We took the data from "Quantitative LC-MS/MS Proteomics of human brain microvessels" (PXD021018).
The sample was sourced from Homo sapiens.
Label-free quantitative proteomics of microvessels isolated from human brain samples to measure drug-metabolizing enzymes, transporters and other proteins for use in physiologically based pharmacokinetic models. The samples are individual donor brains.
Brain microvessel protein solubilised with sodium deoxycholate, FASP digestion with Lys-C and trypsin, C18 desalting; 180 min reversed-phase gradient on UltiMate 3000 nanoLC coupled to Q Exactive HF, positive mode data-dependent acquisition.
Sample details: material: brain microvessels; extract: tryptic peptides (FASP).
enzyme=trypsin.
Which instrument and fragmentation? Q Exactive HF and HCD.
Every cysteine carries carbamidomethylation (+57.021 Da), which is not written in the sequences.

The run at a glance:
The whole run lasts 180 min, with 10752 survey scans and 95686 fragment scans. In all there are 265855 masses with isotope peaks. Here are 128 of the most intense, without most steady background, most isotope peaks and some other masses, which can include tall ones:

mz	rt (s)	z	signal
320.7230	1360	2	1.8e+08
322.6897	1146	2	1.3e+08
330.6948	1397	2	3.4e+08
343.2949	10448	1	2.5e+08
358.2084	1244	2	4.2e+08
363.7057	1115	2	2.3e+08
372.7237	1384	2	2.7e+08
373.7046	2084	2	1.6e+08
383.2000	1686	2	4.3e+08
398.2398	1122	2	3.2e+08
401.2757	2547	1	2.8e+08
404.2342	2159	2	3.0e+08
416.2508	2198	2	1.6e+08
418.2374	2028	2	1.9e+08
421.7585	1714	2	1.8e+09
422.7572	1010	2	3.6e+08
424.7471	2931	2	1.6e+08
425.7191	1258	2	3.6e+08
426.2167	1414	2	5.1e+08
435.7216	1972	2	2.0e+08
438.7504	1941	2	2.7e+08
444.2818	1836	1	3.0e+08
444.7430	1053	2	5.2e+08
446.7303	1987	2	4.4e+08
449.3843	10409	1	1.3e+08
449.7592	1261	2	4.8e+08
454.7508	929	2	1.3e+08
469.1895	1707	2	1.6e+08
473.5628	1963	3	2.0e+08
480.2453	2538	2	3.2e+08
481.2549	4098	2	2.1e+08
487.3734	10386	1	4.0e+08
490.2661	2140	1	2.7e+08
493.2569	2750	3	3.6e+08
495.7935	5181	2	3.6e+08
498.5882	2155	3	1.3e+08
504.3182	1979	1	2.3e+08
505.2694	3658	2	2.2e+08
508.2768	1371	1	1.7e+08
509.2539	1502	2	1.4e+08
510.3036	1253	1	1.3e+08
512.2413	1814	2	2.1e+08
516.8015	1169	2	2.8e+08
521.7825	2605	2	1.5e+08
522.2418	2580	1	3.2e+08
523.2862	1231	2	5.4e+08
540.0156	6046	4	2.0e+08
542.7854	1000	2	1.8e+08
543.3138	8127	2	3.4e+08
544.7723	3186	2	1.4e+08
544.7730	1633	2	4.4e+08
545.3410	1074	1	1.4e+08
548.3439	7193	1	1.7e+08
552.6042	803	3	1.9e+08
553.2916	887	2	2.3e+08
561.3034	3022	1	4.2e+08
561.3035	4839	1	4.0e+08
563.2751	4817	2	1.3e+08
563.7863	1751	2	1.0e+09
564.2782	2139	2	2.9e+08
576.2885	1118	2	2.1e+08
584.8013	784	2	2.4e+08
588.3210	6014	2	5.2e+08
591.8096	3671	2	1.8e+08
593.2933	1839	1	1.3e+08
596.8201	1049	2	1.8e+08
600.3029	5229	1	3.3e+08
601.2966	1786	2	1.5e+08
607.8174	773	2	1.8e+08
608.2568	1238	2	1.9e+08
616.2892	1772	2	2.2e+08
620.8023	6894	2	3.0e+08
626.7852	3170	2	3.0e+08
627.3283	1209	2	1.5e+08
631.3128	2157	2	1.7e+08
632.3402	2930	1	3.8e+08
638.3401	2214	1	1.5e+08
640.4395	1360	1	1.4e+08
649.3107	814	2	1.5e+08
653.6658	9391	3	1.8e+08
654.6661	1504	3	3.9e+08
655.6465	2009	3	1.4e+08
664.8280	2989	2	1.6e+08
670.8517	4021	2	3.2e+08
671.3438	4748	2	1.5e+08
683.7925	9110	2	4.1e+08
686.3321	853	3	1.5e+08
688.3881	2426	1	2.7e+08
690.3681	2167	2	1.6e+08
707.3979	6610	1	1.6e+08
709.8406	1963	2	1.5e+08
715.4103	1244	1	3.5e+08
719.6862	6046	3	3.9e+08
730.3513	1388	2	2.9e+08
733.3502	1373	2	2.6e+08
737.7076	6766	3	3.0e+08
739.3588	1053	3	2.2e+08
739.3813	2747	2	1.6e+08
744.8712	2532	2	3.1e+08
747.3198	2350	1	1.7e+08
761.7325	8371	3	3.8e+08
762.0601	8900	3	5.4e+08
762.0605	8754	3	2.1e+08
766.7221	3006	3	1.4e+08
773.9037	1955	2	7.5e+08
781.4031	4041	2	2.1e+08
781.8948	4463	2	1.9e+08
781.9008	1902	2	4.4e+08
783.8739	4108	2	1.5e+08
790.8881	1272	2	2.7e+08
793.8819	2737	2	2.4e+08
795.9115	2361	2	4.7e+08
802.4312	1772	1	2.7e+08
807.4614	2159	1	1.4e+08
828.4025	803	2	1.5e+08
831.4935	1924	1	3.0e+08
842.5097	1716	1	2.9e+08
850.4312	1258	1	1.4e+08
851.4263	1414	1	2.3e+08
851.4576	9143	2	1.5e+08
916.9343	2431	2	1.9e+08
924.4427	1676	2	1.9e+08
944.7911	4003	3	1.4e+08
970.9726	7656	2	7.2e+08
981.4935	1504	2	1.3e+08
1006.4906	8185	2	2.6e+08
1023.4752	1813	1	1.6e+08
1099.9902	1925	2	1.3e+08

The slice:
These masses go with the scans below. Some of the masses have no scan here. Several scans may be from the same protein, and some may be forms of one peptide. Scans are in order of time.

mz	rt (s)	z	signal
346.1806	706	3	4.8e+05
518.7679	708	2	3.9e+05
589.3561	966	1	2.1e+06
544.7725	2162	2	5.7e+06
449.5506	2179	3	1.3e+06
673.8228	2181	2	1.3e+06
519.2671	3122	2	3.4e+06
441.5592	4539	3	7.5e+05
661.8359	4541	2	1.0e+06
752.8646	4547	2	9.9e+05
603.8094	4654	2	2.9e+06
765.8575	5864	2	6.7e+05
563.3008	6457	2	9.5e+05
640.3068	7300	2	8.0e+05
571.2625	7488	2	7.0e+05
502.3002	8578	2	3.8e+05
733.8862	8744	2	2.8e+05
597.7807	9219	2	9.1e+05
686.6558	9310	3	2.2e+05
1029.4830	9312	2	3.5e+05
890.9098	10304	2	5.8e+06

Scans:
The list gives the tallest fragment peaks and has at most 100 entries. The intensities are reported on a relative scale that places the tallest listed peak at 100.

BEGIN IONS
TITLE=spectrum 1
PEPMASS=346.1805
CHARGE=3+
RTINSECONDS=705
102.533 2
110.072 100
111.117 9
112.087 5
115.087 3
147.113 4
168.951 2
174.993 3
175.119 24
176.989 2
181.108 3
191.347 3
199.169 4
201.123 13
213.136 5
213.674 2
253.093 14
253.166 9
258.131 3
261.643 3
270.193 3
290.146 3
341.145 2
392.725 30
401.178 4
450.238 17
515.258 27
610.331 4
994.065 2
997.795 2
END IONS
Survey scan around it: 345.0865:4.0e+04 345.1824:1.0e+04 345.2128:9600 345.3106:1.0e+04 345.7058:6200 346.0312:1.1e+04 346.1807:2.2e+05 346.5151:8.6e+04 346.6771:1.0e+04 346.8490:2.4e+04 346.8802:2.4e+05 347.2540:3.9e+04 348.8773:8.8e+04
What it could be: {"HDLRPQDR": "confident"}
Assignments: 110.072 [imm H] | 112.087 [imm R-NH3] | 175.119 [y(1)] | 253.093 [b(2)] | 258.131 [y(4)^2] | 261.643 [b(4)^2] | 270.193 [LR internal] | 290.146 [y(2)] | 341.145 [PQD internal] | 392.725 [y(6)^2] | 401.178 [y(3)-NH3] | 450.238 [y(7)^2] | 515.258 [y(4)]

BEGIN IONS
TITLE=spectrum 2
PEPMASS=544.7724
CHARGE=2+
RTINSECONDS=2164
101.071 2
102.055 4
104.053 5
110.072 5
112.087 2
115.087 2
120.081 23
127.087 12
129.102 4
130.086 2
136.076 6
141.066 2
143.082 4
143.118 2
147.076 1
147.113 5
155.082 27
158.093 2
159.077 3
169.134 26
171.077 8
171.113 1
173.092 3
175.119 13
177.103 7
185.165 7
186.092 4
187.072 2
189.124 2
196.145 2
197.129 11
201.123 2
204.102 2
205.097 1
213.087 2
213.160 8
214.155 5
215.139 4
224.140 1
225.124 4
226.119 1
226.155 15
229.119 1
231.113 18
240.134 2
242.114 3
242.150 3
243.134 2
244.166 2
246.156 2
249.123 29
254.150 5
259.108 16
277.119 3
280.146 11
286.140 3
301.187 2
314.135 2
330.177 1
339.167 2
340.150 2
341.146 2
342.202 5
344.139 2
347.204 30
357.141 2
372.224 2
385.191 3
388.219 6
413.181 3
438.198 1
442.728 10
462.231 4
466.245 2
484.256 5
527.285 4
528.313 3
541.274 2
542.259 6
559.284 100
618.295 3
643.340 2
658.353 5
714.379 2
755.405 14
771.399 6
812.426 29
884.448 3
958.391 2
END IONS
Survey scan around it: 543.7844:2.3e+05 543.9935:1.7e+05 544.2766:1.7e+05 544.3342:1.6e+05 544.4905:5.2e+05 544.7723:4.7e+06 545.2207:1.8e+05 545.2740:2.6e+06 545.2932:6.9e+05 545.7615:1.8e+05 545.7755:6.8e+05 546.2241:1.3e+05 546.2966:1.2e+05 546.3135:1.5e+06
What it could be: {"EFGPVPDTAR": "confident"}
Assignments: 102.055 [a(1)] | 112.087 [imm R-NH3] | 120.081 [imm F] | 127.087 [GP-CO internal] | 155.082 [GP internal] | 158.093 [y(1)-NH3] | 169.134 [PV-CO internal] | 173.092 [TA internal] | 175.119 [y(1)] | 177.103 [FG-CO internal] | 197.129 [PV internal] | 205.097 [FG internal] | 213.087 [PD internal] | 246.156 [y(2)] | 249.123 [a(2)] | 254.150 [GPV internal] | 259.108 [b(2)-H2O] | 277.119 [b(2)] | 280.146 [y(5)^2] | 314.135 [PDT internal] | 330.177 [y(3)-NH3] | 347.204 [y(3)] | 413.181 [b(4)-H2O] | 462.231 [y(4)] | 541.274 [y(5)-H2O] | 542.259 [y(5)-NH3] | 559.284 [y(5)] | 658.353 [y(6)] | 755.405 [y(7)] | 812.426 [y(8)]

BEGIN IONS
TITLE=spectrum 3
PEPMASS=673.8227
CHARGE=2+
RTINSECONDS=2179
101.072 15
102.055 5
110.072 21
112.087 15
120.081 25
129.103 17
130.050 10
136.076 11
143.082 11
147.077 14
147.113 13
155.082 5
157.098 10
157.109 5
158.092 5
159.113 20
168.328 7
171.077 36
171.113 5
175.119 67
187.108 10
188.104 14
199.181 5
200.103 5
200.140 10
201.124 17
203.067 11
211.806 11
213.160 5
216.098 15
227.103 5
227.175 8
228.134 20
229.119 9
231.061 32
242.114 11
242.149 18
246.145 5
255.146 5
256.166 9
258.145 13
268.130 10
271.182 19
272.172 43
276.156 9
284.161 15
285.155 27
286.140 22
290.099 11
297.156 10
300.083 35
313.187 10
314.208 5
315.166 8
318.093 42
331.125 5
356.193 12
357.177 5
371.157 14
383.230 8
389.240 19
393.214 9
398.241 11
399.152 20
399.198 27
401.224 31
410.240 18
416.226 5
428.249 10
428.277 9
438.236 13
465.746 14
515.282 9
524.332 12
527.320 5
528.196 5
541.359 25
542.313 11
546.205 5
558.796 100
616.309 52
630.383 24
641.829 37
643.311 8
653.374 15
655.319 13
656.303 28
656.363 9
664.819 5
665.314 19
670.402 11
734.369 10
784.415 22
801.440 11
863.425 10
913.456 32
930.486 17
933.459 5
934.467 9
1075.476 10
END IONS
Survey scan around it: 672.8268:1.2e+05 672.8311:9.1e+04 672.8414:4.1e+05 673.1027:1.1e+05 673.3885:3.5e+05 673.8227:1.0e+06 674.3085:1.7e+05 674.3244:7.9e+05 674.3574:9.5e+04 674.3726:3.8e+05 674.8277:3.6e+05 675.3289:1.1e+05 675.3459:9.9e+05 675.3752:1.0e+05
What it could be: {"DDSVEMEIRPR": "confident"}
Assignments: 102.055 [imm E] | 112.087 [imm R-NH3] | 157.109 [y(1)-H2O] | 158.092 [y(1)-NH3] | 159.113 [SV-CO internal] | 175.119 [y(1)] | 187.108 [SV internal] | 201.124 [VE-CO internal] | 203.067 [a(2)] | 229.119 [VE internal] | 231.061 [b(2)] | 255.146 [y(2)-NH3] | 272.172 [y(2)] | 290.099 [a(3)] | 300.083 [b(3)-H2O] | 318.093 [b(3)] | 399.152 [b(4)-H2O] | 401.224 [y(6)^2] | 428.277 [y(3)] | 465.746 [y(7)^2] | 515.282 [y(8)^2] | 524.332 [y(4)-NH3] | 528.196 [b(5)-H2O] | 541.359 [y(4)] | 546.205 [b(5)] | 558.796 [y(9)^2] | 616.309 [y(10)^2] | 653.374 [y(5)-NH3] | 664.819 [p-H2O^2] | 665.314 [p-NH3^2] | 670.402 [y(5)] | 784.415 [y(6)-NH3] | 801.440 [y(6)] | 913.456 [y(7)-NH3] | 930.486 [y(7)] | 1075.476 [b(9)]

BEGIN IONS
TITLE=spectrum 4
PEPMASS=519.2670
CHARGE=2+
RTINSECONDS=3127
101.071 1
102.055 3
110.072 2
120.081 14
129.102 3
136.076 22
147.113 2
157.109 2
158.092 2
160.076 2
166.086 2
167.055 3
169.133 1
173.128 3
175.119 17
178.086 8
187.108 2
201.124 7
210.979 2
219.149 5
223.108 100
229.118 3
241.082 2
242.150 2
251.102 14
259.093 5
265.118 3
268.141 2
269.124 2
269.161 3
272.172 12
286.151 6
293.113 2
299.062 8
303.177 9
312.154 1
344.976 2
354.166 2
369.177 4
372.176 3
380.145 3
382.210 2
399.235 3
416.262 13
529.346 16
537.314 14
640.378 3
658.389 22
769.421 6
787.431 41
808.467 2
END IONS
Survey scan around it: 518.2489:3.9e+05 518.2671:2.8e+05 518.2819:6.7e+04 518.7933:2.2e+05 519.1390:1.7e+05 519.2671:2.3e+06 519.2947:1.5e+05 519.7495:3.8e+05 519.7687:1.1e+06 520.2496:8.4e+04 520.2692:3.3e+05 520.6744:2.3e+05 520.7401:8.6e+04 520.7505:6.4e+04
What it could be: {"SYEELLQR": "confident"}
Assignments: 101.071 [imm Q] | 102.055 [imm E] | 136.076 [imm Y] | 157.109 [y(1)-H2O] | 158.092 [y(1)-NH3] | 175.119 [y(1)] | 223.108 [a(2)] | 241.082 [EE-H2O internal] | 242.150 [LQ internal] | 251.102 [b(2)] | 259.093 [EE internal] | 265.118 [YE-CO internal] | 286.151 [y(2)-NH3] | 293.113 [YE internal] | 303.177 [y(2)] | 354.166 [EEL-H2O internal] | 372.176 [EEL internal] | 380.145 [b(3)] | 399.235 [y(3)-NH3] | 416.262 [y(3)] | 529.346 [y(4)] | 640.378 [y(5)-H2O] | 658.389 [y(5)] | 769.421 [y(6)-H2O] | 787.431 [y(6)]

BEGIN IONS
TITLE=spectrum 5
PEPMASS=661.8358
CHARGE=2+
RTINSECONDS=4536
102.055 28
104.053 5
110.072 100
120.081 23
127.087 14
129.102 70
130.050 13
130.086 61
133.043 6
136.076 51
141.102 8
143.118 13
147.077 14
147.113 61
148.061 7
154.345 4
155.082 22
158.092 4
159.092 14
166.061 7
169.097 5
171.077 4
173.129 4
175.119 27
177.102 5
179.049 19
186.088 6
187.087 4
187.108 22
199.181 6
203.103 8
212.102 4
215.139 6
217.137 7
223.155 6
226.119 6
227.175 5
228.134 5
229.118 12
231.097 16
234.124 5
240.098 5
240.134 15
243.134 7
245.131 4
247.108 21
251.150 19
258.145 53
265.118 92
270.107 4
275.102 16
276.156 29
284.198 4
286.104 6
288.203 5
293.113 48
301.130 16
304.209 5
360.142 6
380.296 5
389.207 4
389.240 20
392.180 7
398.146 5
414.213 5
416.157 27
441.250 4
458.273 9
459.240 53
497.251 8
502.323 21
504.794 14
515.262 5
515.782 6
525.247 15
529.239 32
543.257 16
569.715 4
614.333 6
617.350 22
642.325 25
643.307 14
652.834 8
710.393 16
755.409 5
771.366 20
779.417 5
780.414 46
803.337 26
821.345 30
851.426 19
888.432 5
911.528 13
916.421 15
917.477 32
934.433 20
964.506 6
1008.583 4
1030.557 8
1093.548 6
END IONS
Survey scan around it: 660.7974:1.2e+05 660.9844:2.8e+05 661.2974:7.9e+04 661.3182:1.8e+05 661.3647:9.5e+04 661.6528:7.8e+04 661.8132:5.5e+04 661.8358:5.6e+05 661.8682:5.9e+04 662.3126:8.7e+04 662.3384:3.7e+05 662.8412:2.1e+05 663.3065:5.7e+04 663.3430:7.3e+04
What it could be: {"EYIHYDLLEK": "confident"}
Assignments: 102.055 [a(1)] | 110.072 [imm H] | 129.102 [y(1)-H2O] | 130.086 [y(1)-NH3] | 136.076 [imm Y] | 147.113 [y(1)] | 199.181 [LL-CO internal] | 215.139 [LE-CO internal] | 223.155 [IH-CO internal] | 227.175 [LL internal] | 229.118 [DL internal] | 243.134 [LE internal] | 251.150 [IH internal] | 258.145 [y(2)-H2O] | 265.118 [a(2)] | 275.102 [b(2)-H2O] | 276.156 [y(2)] | 293.113 [b(2)] | 301.130 [HY internal] | 389.240 [y(3)] | 392.180 [YDL internal] | 414.213 [YIH internal] | 416.157 [HYD internal] | 459.240 [y(7)^2] | 502.323 [y(4)] | 515.262 [a(4)] | 515.782 [y(8)^2] | 525.247 [b(4)-H2O] | 529.239 [IHYD internal] | 543.257 [b(4)] | 617.350 [y(5)] | 652.834 [p-H2O^2] | 780.414 [y(6)] | 803.337 [b(6)-H2O] | 821.345 [b(6)] | 916.421 [b(7)-H2O] | 917.477 [y(7)] | 934.433 [b(7)] | 1030.557 [y(8)]

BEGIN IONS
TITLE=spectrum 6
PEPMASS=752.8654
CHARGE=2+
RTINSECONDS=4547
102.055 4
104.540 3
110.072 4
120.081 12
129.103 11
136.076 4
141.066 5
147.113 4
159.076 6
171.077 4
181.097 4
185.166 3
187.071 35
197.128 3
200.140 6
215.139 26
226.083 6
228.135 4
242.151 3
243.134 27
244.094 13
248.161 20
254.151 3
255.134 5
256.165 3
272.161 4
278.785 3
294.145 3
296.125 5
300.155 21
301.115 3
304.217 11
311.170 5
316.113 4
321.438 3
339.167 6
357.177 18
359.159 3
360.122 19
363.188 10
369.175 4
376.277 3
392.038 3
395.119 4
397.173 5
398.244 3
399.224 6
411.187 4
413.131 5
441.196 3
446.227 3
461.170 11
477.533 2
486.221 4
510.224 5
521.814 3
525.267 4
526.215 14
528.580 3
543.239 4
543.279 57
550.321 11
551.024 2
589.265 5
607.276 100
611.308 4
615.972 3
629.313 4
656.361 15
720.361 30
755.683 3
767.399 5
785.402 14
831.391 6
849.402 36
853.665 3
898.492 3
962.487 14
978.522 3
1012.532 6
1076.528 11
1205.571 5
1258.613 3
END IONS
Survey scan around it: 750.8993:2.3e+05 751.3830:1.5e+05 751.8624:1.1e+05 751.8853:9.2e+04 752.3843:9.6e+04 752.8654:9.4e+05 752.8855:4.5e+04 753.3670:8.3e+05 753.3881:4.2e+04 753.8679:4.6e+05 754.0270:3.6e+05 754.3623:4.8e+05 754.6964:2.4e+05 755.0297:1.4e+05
What it could be: {"GEIENIELPM(ox)DTK": "probable"}
Assignments: 102.055 [imm E] | 129.103 [y(1)-H2O] | 147.113 [y(1)] | 159.076 [a(2)] | 187.071 [b(2)] | 200.140 [NI-CO internal] | 215.139 [EI-CO internal] | 226.083 [EN-H2O internal] | 228.135 [NI internal] | 243.134 [EI internal] | 244.094 [EN internal] | 248.161 [y(2)] | 272.161 [a(3)] | 300.155 [b(3)] | 339.167 [IEN-H2O internal] | 357.177 [IEN internal] | 360.122 [PM(ox)D internal] | 363.188 [y(3)] | 411.187 [b(4)-H2O] | 446.227 [y(4)-CH4SO] | 461.170 [PM(ox)DT internal] | 486.221 [EIEN internal] | 510.224 [y(4)] | 526.215 [b(5)-NH3] | 543.239 [b(5)] | 543.279 [y(5)-CH4SO] | 589.265 [y(5)-H2O] | 607.276 [y(5)] | 656.361 [y(6)-CH4SO] | 720.361 [y(6)] | 785.402 [y(7)-CH4SO] | 831.391 [y(7)-H2O] | 849.402 [y(7)] | 898.492 [y(8)-CH4SO] | 962.487 [y(8)] | 1012.532 [y(9)-CH4SO] | 1076.528 [y(9)] | 1205.571 [y(10)]

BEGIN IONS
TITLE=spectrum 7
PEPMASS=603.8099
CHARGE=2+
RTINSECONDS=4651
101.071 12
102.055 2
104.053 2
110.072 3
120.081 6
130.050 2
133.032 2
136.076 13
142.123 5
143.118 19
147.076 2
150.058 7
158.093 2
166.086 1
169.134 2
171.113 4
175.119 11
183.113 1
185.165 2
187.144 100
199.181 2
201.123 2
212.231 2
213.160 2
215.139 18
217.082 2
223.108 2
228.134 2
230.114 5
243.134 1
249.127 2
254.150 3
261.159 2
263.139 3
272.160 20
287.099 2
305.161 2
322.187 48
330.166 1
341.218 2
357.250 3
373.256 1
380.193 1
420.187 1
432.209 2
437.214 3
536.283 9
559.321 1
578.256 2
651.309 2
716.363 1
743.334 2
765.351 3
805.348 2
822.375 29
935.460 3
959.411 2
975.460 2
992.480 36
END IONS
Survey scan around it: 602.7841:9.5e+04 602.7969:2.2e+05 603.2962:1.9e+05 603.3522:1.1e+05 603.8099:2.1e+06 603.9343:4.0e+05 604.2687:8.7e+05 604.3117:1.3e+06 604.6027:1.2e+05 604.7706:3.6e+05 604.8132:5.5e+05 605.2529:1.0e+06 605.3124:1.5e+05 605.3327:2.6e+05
What it could be: {"TIGIGNDVDFR": "confident"}
Assignments: 120.081 [imm F] | 143.118 [IG-CO internal] | 158.093 [y(1)-NH3] | 171.113 [IG internal] | 175.119 [y(1)] | 187.144 [a(2)] | 215.139 [b(2)] | 228.134 [GIG internal] | 254.150 [b(3)-H2O] | 272.160 [b(3)] | 287.099 [GND internal] | 305.161 [y(2)-NH3] | 322.187 [y(2)] | 341.218 [IGIG internal] | 420.187 [y(3)-NH3] | 437.214 [y(3)] | 536.283 [y(4)] | 651.309 [y(5)] | 765.351 [y(6)] | 805.348 [y(7)-NH3] | 822.375 [y(7)] | 935.460 [y(8)] | 975.460 [y(9)-NH3] | 992.480 [y(9)]

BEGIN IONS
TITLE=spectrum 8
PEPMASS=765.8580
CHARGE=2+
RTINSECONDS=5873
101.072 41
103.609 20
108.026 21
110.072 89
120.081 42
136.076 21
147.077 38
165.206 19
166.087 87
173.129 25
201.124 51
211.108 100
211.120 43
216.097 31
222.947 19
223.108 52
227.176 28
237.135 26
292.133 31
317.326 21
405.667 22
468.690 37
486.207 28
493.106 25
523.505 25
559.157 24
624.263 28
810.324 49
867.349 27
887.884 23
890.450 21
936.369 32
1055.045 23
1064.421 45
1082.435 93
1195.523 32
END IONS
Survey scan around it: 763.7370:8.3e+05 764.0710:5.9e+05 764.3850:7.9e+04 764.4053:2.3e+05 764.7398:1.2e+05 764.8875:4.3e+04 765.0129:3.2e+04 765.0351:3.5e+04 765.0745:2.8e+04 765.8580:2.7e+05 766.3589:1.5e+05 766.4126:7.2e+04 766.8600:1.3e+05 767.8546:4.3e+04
What it could be: {"VHEEEDAGSQLIGF": "confident"}
Assignments: 101.072 [imm Q] | 110.072 [imm H] | 120.081 [imm F] | 166.087 [y(1)] | 216.097 [SQ internal] | 223.108 [y(2)] | 227.176 [LI internal] | 237.135 [b(2)] | 405.667 [b(7)^2] | 468.690 [b(9)-H2O^2] | 624.263 [b(5)] | 810.324 [b(7)] | 867.349 [b(8)] | 936.369 [b(9)-H2O] | 1064.421 [b(10)-H2O] | 1082.435 [b(10)] | 1195.523 [b(11)]

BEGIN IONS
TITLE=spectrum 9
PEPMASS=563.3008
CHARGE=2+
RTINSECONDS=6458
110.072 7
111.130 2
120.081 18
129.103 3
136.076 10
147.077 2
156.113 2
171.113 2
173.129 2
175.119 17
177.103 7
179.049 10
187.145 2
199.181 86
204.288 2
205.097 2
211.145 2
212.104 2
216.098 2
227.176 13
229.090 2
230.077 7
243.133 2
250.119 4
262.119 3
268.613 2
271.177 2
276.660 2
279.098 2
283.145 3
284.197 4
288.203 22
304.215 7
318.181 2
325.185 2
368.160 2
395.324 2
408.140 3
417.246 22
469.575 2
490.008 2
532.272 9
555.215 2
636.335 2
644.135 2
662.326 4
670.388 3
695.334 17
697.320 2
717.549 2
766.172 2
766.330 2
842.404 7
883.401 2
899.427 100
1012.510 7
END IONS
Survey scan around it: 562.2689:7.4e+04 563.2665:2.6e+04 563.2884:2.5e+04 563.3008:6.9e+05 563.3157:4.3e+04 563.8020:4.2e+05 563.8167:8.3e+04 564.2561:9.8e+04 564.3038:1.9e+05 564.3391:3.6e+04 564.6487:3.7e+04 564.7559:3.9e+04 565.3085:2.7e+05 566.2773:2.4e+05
What it could be: {"LIGFYDEIR": "confident"}
Assignments: 120.081 [imm F] | 136.076 [imm Y] | 171.113 [IG internal] | 175.119 [y(1)] | 177.103 [GF-CO internal] | 199.181 [a(2)] | 205.097 [GF internal] | 227.176 [b(2)] | 243.133 [EI internal] | 271.177 [y(2)-NH3] | 279.098 [YD internal] | 284.197 [b(3)] | 288.203 [y(2)] | 318.181 [IGF internal] | 368.160 [GFY internal] | 408.140 [YDE internal] | 417.246 [y(3)] | 532.272 [y(4)] | 695.334 [y(5)] | 842.404 [y(6)] | 899.427 [y(7)] | 1012.510 [y(8)]

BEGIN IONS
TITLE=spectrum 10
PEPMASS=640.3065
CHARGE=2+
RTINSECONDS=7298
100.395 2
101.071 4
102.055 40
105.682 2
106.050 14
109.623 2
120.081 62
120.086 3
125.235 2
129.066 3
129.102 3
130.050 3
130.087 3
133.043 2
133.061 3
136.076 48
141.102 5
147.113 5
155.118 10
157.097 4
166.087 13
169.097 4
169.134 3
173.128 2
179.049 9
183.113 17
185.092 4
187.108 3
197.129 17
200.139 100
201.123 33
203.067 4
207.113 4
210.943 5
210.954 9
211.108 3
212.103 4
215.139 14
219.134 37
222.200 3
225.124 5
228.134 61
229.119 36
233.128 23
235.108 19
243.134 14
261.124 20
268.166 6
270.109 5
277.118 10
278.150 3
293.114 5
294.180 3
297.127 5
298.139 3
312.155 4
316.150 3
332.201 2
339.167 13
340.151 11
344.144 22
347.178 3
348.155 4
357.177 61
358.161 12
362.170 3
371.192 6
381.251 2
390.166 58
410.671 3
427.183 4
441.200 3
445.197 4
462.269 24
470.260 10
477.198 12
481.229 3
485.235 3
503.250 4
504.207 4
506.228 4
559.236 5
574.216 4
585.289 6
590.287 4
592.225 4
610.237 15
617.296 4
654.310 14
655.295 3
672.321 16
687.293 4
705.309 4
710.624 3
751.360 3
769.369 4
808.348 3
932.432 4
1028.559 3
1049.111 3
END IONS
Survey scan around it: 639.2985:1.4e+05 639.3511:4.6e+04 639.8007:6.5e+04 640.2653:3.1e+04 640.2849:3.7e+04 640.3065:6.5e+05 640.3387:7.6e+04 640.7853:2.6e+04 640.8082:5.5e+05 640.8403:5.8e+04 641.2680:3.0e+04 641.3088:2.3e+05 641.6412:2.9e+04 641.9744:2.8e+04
What it could be: {"NIEIDSPYEIS": "confident"}
Assignments: 102.055 [imm E] | 106.050 [y(1)] | 136.076 [imm Y] | 200.139 [a(2)] | 201.123 [y(2)-H2O] | 211.108 [b(2)-NH3] | 219.134 [y(2)] | 228.134 [b(2)] | 298.139 [IDS-H2O internal] | 316.150 [IDS internal] | 339.167 [b(3)-H2O] | 340.151 [b(3)-NH3] | 348.155 [SPY internal] | 357.177 [b(3)] | 358.161 [EID internal] | 390.166 [PYE internal] | 470.260 [b(4)] | 477.198 [SPYE internal] | 503.250 [PYEI internal] | 585.289 [b(5)] | 590.287 [y(5)-H2O] | 654.310 [b(6)-H2O] | 655.295 [b(6)-NH3] | 672.321 [b(6)] | 751.360 [b(7)-H2O] | 769.369 [b(7)] | 932.432 [b(8)]

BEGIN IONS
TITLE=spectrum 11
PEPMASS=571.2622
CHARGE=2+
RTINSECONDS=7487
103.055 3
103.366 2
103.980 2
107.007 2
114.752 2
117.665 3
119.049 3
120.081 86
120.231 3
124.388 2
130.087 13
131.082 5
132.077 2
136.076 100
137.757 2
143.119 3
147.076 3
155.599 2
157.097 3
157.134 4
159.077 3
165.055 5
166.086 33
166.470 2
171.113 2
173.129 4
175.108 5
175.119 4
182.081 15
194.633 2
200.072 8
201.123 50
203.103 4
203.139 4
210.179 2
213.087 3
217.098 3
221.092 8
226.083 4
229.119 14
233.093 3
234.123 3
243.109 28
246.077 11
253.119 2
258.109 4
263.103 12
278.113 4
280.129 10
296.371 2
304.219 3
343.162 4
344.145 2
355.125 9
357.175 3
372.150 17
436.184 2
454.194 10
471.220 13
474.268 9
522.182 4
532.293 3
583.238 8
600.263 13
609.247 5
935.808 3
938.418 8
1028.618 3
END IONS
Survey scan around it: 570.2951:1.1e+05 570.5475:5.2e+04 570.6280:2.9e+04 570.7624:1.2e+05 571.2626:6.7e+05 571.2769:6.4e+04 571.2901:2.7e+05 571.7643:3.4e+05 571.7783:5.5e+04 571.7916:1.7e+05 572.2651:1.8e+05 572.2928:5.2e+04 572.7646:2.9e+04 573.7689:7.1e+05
What it could be: {"DINQEVYNF": "confident"}
Assignments: 120.081 [imm F] | 136.076 [imm Y] | 166.086 [y(1)] | 201.123 [a(2)] | 229.119 [b(2)] | 243.109 [NQ internal] | 258.109 [QE internal] | 263.103 [y(2)-NH3] | 278.113 [YN internal] | 280.129 [y(2)] | 343.162 [b(3)] | 357.175 [QEV internal] | 372.150 [NQE internal] | 454.194 [b(4)-NH3] | 471.220 [b(4)] | 583.238 [b(5)-NH3] | 600.263 [b(5)]

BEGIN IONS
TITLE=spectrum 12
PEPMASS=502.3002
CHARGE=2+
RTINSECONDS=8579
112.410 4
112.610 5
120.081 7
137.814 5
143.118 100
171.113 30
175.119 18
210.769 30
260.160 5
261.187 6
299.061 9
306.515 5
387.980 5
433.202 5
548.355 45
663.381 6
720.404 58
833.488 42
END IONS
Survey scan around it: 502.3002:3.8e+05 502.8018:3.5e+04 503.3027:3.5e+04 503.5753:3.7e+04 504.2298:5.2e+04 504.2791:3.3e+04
What it could be: {"GILGDFIIR": "confident"}
Assignments: 120.081 [imm F] | 143.118 [a(2)] | 171.113 [b(2)] | 175.119 [y(1)] | 548.355 [y(4)] | 663.381 [y(5)] | 720.404 [y(6)] | 833.488 [y(7)]

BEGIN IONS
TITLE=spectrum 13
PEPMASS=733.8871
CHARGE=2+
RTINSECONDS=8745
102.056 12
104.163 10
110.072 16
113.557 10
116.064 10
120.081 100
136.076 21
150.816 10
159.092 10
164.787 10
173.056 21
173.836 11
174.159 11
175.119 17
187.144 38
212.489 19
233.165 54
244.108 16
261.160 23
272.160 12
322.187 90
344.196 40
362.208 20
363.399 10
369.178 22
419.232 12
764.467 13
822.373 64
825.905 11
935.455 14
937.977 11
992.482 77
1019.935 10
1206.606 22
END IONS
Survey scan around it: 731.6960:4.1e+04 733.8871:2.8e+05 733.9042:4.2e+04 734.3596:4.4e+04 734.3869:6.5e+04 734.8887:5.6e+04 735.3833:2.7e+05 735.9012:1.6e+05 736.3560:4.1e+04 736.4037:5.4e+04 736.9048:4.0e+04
Relative to scan 7, this peptide measures about 260.15 Da heavier. The peaks in common include scan 7's y(1), y(2), y(7), y(8) and y(9).
What it could be: {"IFTIGIGNDVDFR": "confident"}
Assignments: 120.081 [imm F] | 175.119 [y(1)] | 233.165 [a(2)] | 261.160 [b(2)] | 272.160 [TIG internal] | 322.187 [y(2)] | 344.196 [b(3)-H2O] | 362.208 [b(3)] | 419.232 [FTIG internal] | 822.373 [y(7)] | 935.455 [y(8)] | 992.482 [y(9)] | 1206.606 [y(11)]

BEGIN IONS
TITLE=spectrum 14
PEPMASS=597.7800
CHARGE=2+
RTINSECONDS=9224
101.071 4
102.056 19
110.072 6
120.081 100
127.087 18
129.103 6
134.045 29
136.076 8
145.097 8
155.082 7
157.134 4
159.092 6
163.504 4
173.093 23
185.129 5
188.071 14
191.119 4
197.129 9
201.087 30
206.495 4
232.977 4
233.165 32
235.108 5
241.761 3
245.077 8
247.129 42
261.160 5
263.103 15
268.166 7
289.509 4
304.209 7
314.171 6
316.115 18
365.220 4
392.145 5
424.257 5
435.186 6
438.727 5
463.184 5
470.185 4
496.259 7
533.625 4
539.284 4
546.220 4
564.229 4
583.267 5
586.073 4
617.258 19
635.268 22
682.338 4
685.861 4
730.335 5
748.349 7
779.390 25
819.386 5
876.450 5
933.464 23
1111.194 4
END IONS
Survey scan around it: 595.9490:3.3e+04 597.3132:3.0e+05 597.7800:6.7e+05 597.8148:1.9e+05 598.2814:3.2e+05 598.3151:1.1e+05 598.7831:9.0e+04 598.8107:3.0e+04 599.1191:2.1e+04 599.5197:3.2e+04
What it could be: {"TAFDEAIAELD": "confident"}
Assignments: 102.056 [imm E] | 120.081 [imm F] | 134.045 [y(1)] | 145.097 [a(2)] | 155.082 [b(2)-H2O] | 157.134 [AI-CO internal] | 173.093 [b(2)] | 185.129 [AI internal] | 201.087 [EA internal] | 235.108 [FD-CO internal] | 245.077 [DE internal] | 247.129 [y(2)] | 263.103 [FD internal] | 314.171 [EAI internal] | 316.115 [DEA internal] | 392.145 [FDE internal] | 435.186 [b(4)] | 463.184 [AFDE internal] | 546.220 [b(5)-H2O] | 564.229 [b(5)] | 617.258 [b(6)-H2O] | 635.268 [b(6)] | 730.335 [b(7)-H2O] | 748.349 [b(7)] | 819.386 [b(8)]

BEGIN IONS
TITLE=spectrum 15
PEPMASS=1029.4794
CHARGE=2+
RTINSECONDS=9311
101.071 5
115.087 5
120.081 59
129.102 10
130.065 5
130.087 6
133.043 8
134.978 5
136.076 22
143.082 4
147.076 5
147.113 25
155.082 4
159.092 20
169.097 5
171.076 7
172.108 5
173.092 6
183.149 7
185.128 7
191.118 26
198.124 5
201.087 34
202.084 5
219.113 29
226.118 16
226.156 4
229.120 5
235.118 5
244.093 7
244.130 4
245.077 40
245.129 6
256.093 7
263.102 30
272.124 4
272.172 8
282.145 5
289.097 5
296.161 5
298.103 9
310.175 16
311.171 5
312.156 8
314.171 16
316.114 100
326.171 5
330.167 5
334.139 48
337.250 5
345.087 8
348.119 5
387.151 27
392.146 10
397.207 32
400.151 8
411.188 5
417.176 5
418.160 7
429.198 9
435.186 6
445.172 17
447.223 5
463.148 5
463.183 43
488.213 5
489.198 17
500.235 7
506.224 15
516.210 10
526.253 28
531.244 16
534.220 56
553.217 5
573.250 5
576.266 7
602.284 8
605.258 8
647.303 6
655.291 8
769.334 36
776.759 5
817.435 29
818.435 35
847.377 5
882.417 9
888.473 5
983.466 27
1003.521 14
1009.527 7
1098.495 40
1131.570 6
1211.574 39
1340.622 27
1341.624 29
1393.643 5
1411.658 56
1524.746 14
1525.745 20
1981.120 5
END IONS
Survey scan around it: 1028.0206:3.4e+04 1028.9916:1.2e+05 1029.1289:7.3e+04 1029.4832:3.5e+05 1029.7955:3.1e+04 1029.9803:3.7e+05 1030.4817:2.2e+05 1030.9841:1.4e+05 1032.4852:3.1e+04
What it could be: {"AFDEAIAELDTLNEESYK": "confident"}
Assignments: 120.081 [imm F] | 129.102 [y(1)-H2O] | 130.087 [y(1)-NH3] | 136.076 [imm Y] | 147.113 [y(1)] | 173.092 [EA-CO internal] | 185.128 [AI internal] | 191.118 [a(2)] | 201.087 [EA internal] | 219.113 [b(2)] | 229.120 [LD internal] | 244.093 [NE internal] | 245.077 [DE internal] | 263.102 [FD internal] | 296.161 [EAI-H2O internal] | 298.103 [DEA-H2O internal] | 310.175 [y(2)] | 312.156 [LDT-H2O internal] | 314.171 [EAI internal] | 316.114 [DEA internal] | 330.167 [LDT internal] | 334.139 [b(3)] | 392.146 [FDE internal] | 397.207 [y(3)] | 429.198 [DEAI internal] | 435.186 [a(4)] | 445.172 [b(4)-H2O] | 463.183 [b(4)] | 506.224 [a(5)] | 516.210 [b(5)-H2O] | 526.253 [y(4)] | 534.220 [b(5)] | 647.303 [b(6)] | 655.291 [y(5)] | 769.334 [y(6)] | 847.377 [b(8)] | 882.417 [y(7)] | 983.466 [y(8)] | 1098.495 [y(9)] | 1211.574 [y(10)] | 1340.622 [y(11)] | 1341.624 [y(11) 13C] | 1393.643 [y(12)-H2O] | 1411.658 [y(12)] | 1524.746 [y(13)] | 1525.745 [y(13) 13C]

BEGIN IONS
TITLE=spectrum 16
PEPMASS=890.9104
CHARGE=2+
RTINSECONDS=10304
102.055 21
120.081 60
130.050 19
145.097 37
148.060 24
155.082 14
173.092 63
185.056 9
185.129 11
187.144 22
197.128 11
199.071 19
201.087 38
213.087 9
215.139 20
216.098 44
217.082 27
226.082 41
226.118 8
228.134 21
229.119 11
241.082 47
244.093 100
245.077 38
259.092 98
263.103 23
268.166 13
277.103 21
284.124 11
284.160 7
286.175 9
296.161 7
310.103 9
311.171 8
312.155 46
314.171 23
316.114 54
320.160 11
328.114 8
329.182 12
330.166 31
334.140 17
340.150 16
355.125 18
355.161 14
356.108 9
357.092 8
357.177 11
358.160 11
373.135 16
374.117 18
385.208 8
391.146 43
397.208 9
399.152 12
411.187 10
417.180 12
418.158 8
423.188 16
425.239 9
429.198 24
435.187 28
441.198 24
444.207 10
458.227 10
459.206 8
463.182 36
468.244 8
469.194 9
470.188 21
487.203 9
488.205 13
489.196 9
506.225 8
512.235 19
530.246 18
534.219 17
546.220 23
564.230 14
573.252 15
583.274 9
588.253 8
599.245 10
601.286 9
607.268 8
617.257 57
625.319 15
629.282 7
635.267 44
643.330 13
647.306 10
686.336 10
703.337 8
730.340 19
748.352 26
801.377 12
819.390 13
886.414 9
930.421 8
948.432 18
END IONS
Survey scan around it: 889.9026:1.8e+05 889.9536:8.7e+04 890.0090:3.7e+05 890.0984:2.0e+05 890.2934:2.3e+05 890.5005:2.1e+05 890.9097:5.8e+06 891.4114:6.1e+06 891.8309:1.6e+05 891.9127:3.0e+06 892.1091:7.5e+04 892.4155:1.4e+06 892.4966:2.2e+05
Compared with scan 14, the neutral mass is about 586.26 Da heavier. The peaks in common include that scan's b(2), b(4), b(5), b(6), b(7) and b(8).
What it could be: {"TAFDEAIAELDTLNEE": "confident"}
Assignments: 102.055 [imm E] | 120.081 [imm F] | 130.050 [y(1)-H2O] | 145.097 [a(2)] | 148.060 [y(1)] | 155.082 [b(2)-H2O] | 173.092 [b(2)] | 259.092 [y(2)-H2O] | 277.103 [y(2)] | 296.161 [EAI-H2O internal] | 311.171 [TLN-H2O internal] | 312.155 [LDT-H2O internal] | 314.171 [EAI internal] | 316.114 [DEA internal] | 320.160 [b(3)] | 329.182 [TLN internal] | 330.166 [LDT internal] | 334.140 [AFD internal] | 340.150 [ELD-H2O internal] | 357.177 [LNE internal] | 358.160 [ELD internal] | 373.135 [y(3)-H2O] | 374.117 [y(3)-NH3] | 385.208 [EAIA internal] | 391.146 [y(3)] | 417.180 [b(4)-H2O] | 429.198 [DEAI internal] | 435.187 [b(4)] | 444.207 [DTLN internal] | 458.227 [TLNE internal] | 459.206 [ELDT internal] | 463.182 [AFDE internal] | 487.203 [y(4)-NH3] | 546.220 [b(5)-H2O] | 564.230 [b(5)] | 588.253 [y(5)-NH3] | 617.257 [b(6)-H2O] | 635.267 [b(6)] | 730.340 [b(7)-H2O] | 748.352 [b(7)] | 801.377 [b(8)-H2O] | 819.390 [b(8)] | 930.421 [b(9)-H2O] | 948.432 [b(9)]

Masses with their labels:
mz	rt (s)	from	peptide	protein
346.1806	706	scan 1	HDLRPQDR	ITIH5
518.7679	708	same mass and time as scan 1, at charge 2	HDLRPQDR	ITIH5
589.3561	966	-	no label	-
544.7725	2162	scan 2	EFGPVPDTAR	ACO2
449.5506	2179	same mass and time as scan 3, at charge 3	DDSVEMEIRPR	RPN1
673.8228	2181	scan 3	DDSVEMEIRPR	RPN1
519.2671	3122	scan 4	SYEELLQR	ITIH5
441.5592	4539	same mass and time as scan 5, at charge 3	EYIHYDLLEK	ACO2
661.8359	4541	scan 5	EYIHYDLLEK	ACO2
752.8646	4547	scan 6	GEIENIELPM(ox)DTK	HNRNPDL
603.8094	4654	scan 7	TIGIGNDVDFR	ITIH5
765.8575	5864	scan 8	VHEEEDAGSQLIGF	ITIH5
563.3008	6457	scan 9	LIGFYDEIR	ITIH5
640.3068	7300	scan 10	NIEIDSPYEIS	RPN1
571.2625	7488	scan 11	DINQEVYNF	ACO2
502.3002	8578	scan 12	GILGDFIIR	ITIH5
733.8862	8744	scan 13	IFTIGIGNDVDFR	ITIH5
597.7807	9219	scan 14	TAFDEAIAELD	YWHAB (or a close relative)
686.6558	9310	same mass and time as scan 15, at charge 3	AFDEAIAELDTLNEESYK	YWHAB
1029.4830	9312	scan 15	AFDEAIAELDTLNEESYK	YWHAB
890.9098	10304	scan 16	TAFDEAIAELDTLNEE	YWHAB

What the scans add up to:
- Scans 1, 4, 7, 8, 9, 12 and 13: 7 peptides of Inter-alpha-trypsin inhibitor heavy chain H5 (ITIH5, Q86UX2). These scans cover residues 158-165, 253-261, 323-330, 433-445 and 461-479 of its 942 residues.
- Scans 2, 5 and 11: 3 peptides of Aconitate hydratase, mitochondrial (ACO2, Q99798). These scans cover residues 41-50, 145-153 and 639-648 of its 780 residues.
- Scans 3 and 10: 2 peptides of Dolichyl-diphosphooligosaccharide--protein glycosyltransferase subunit 1 (RPN1, P04843). These scans cover residues 309-319 and 380-390 of its 607 residues.
- Scans 14, 15 and 16: 3 peptides of 14-3-3 protein beta/alpha (YWHAB, P31946). These scans cover residues 196-214 of its 246 residues. 1 of the peptides could also come from a close relative.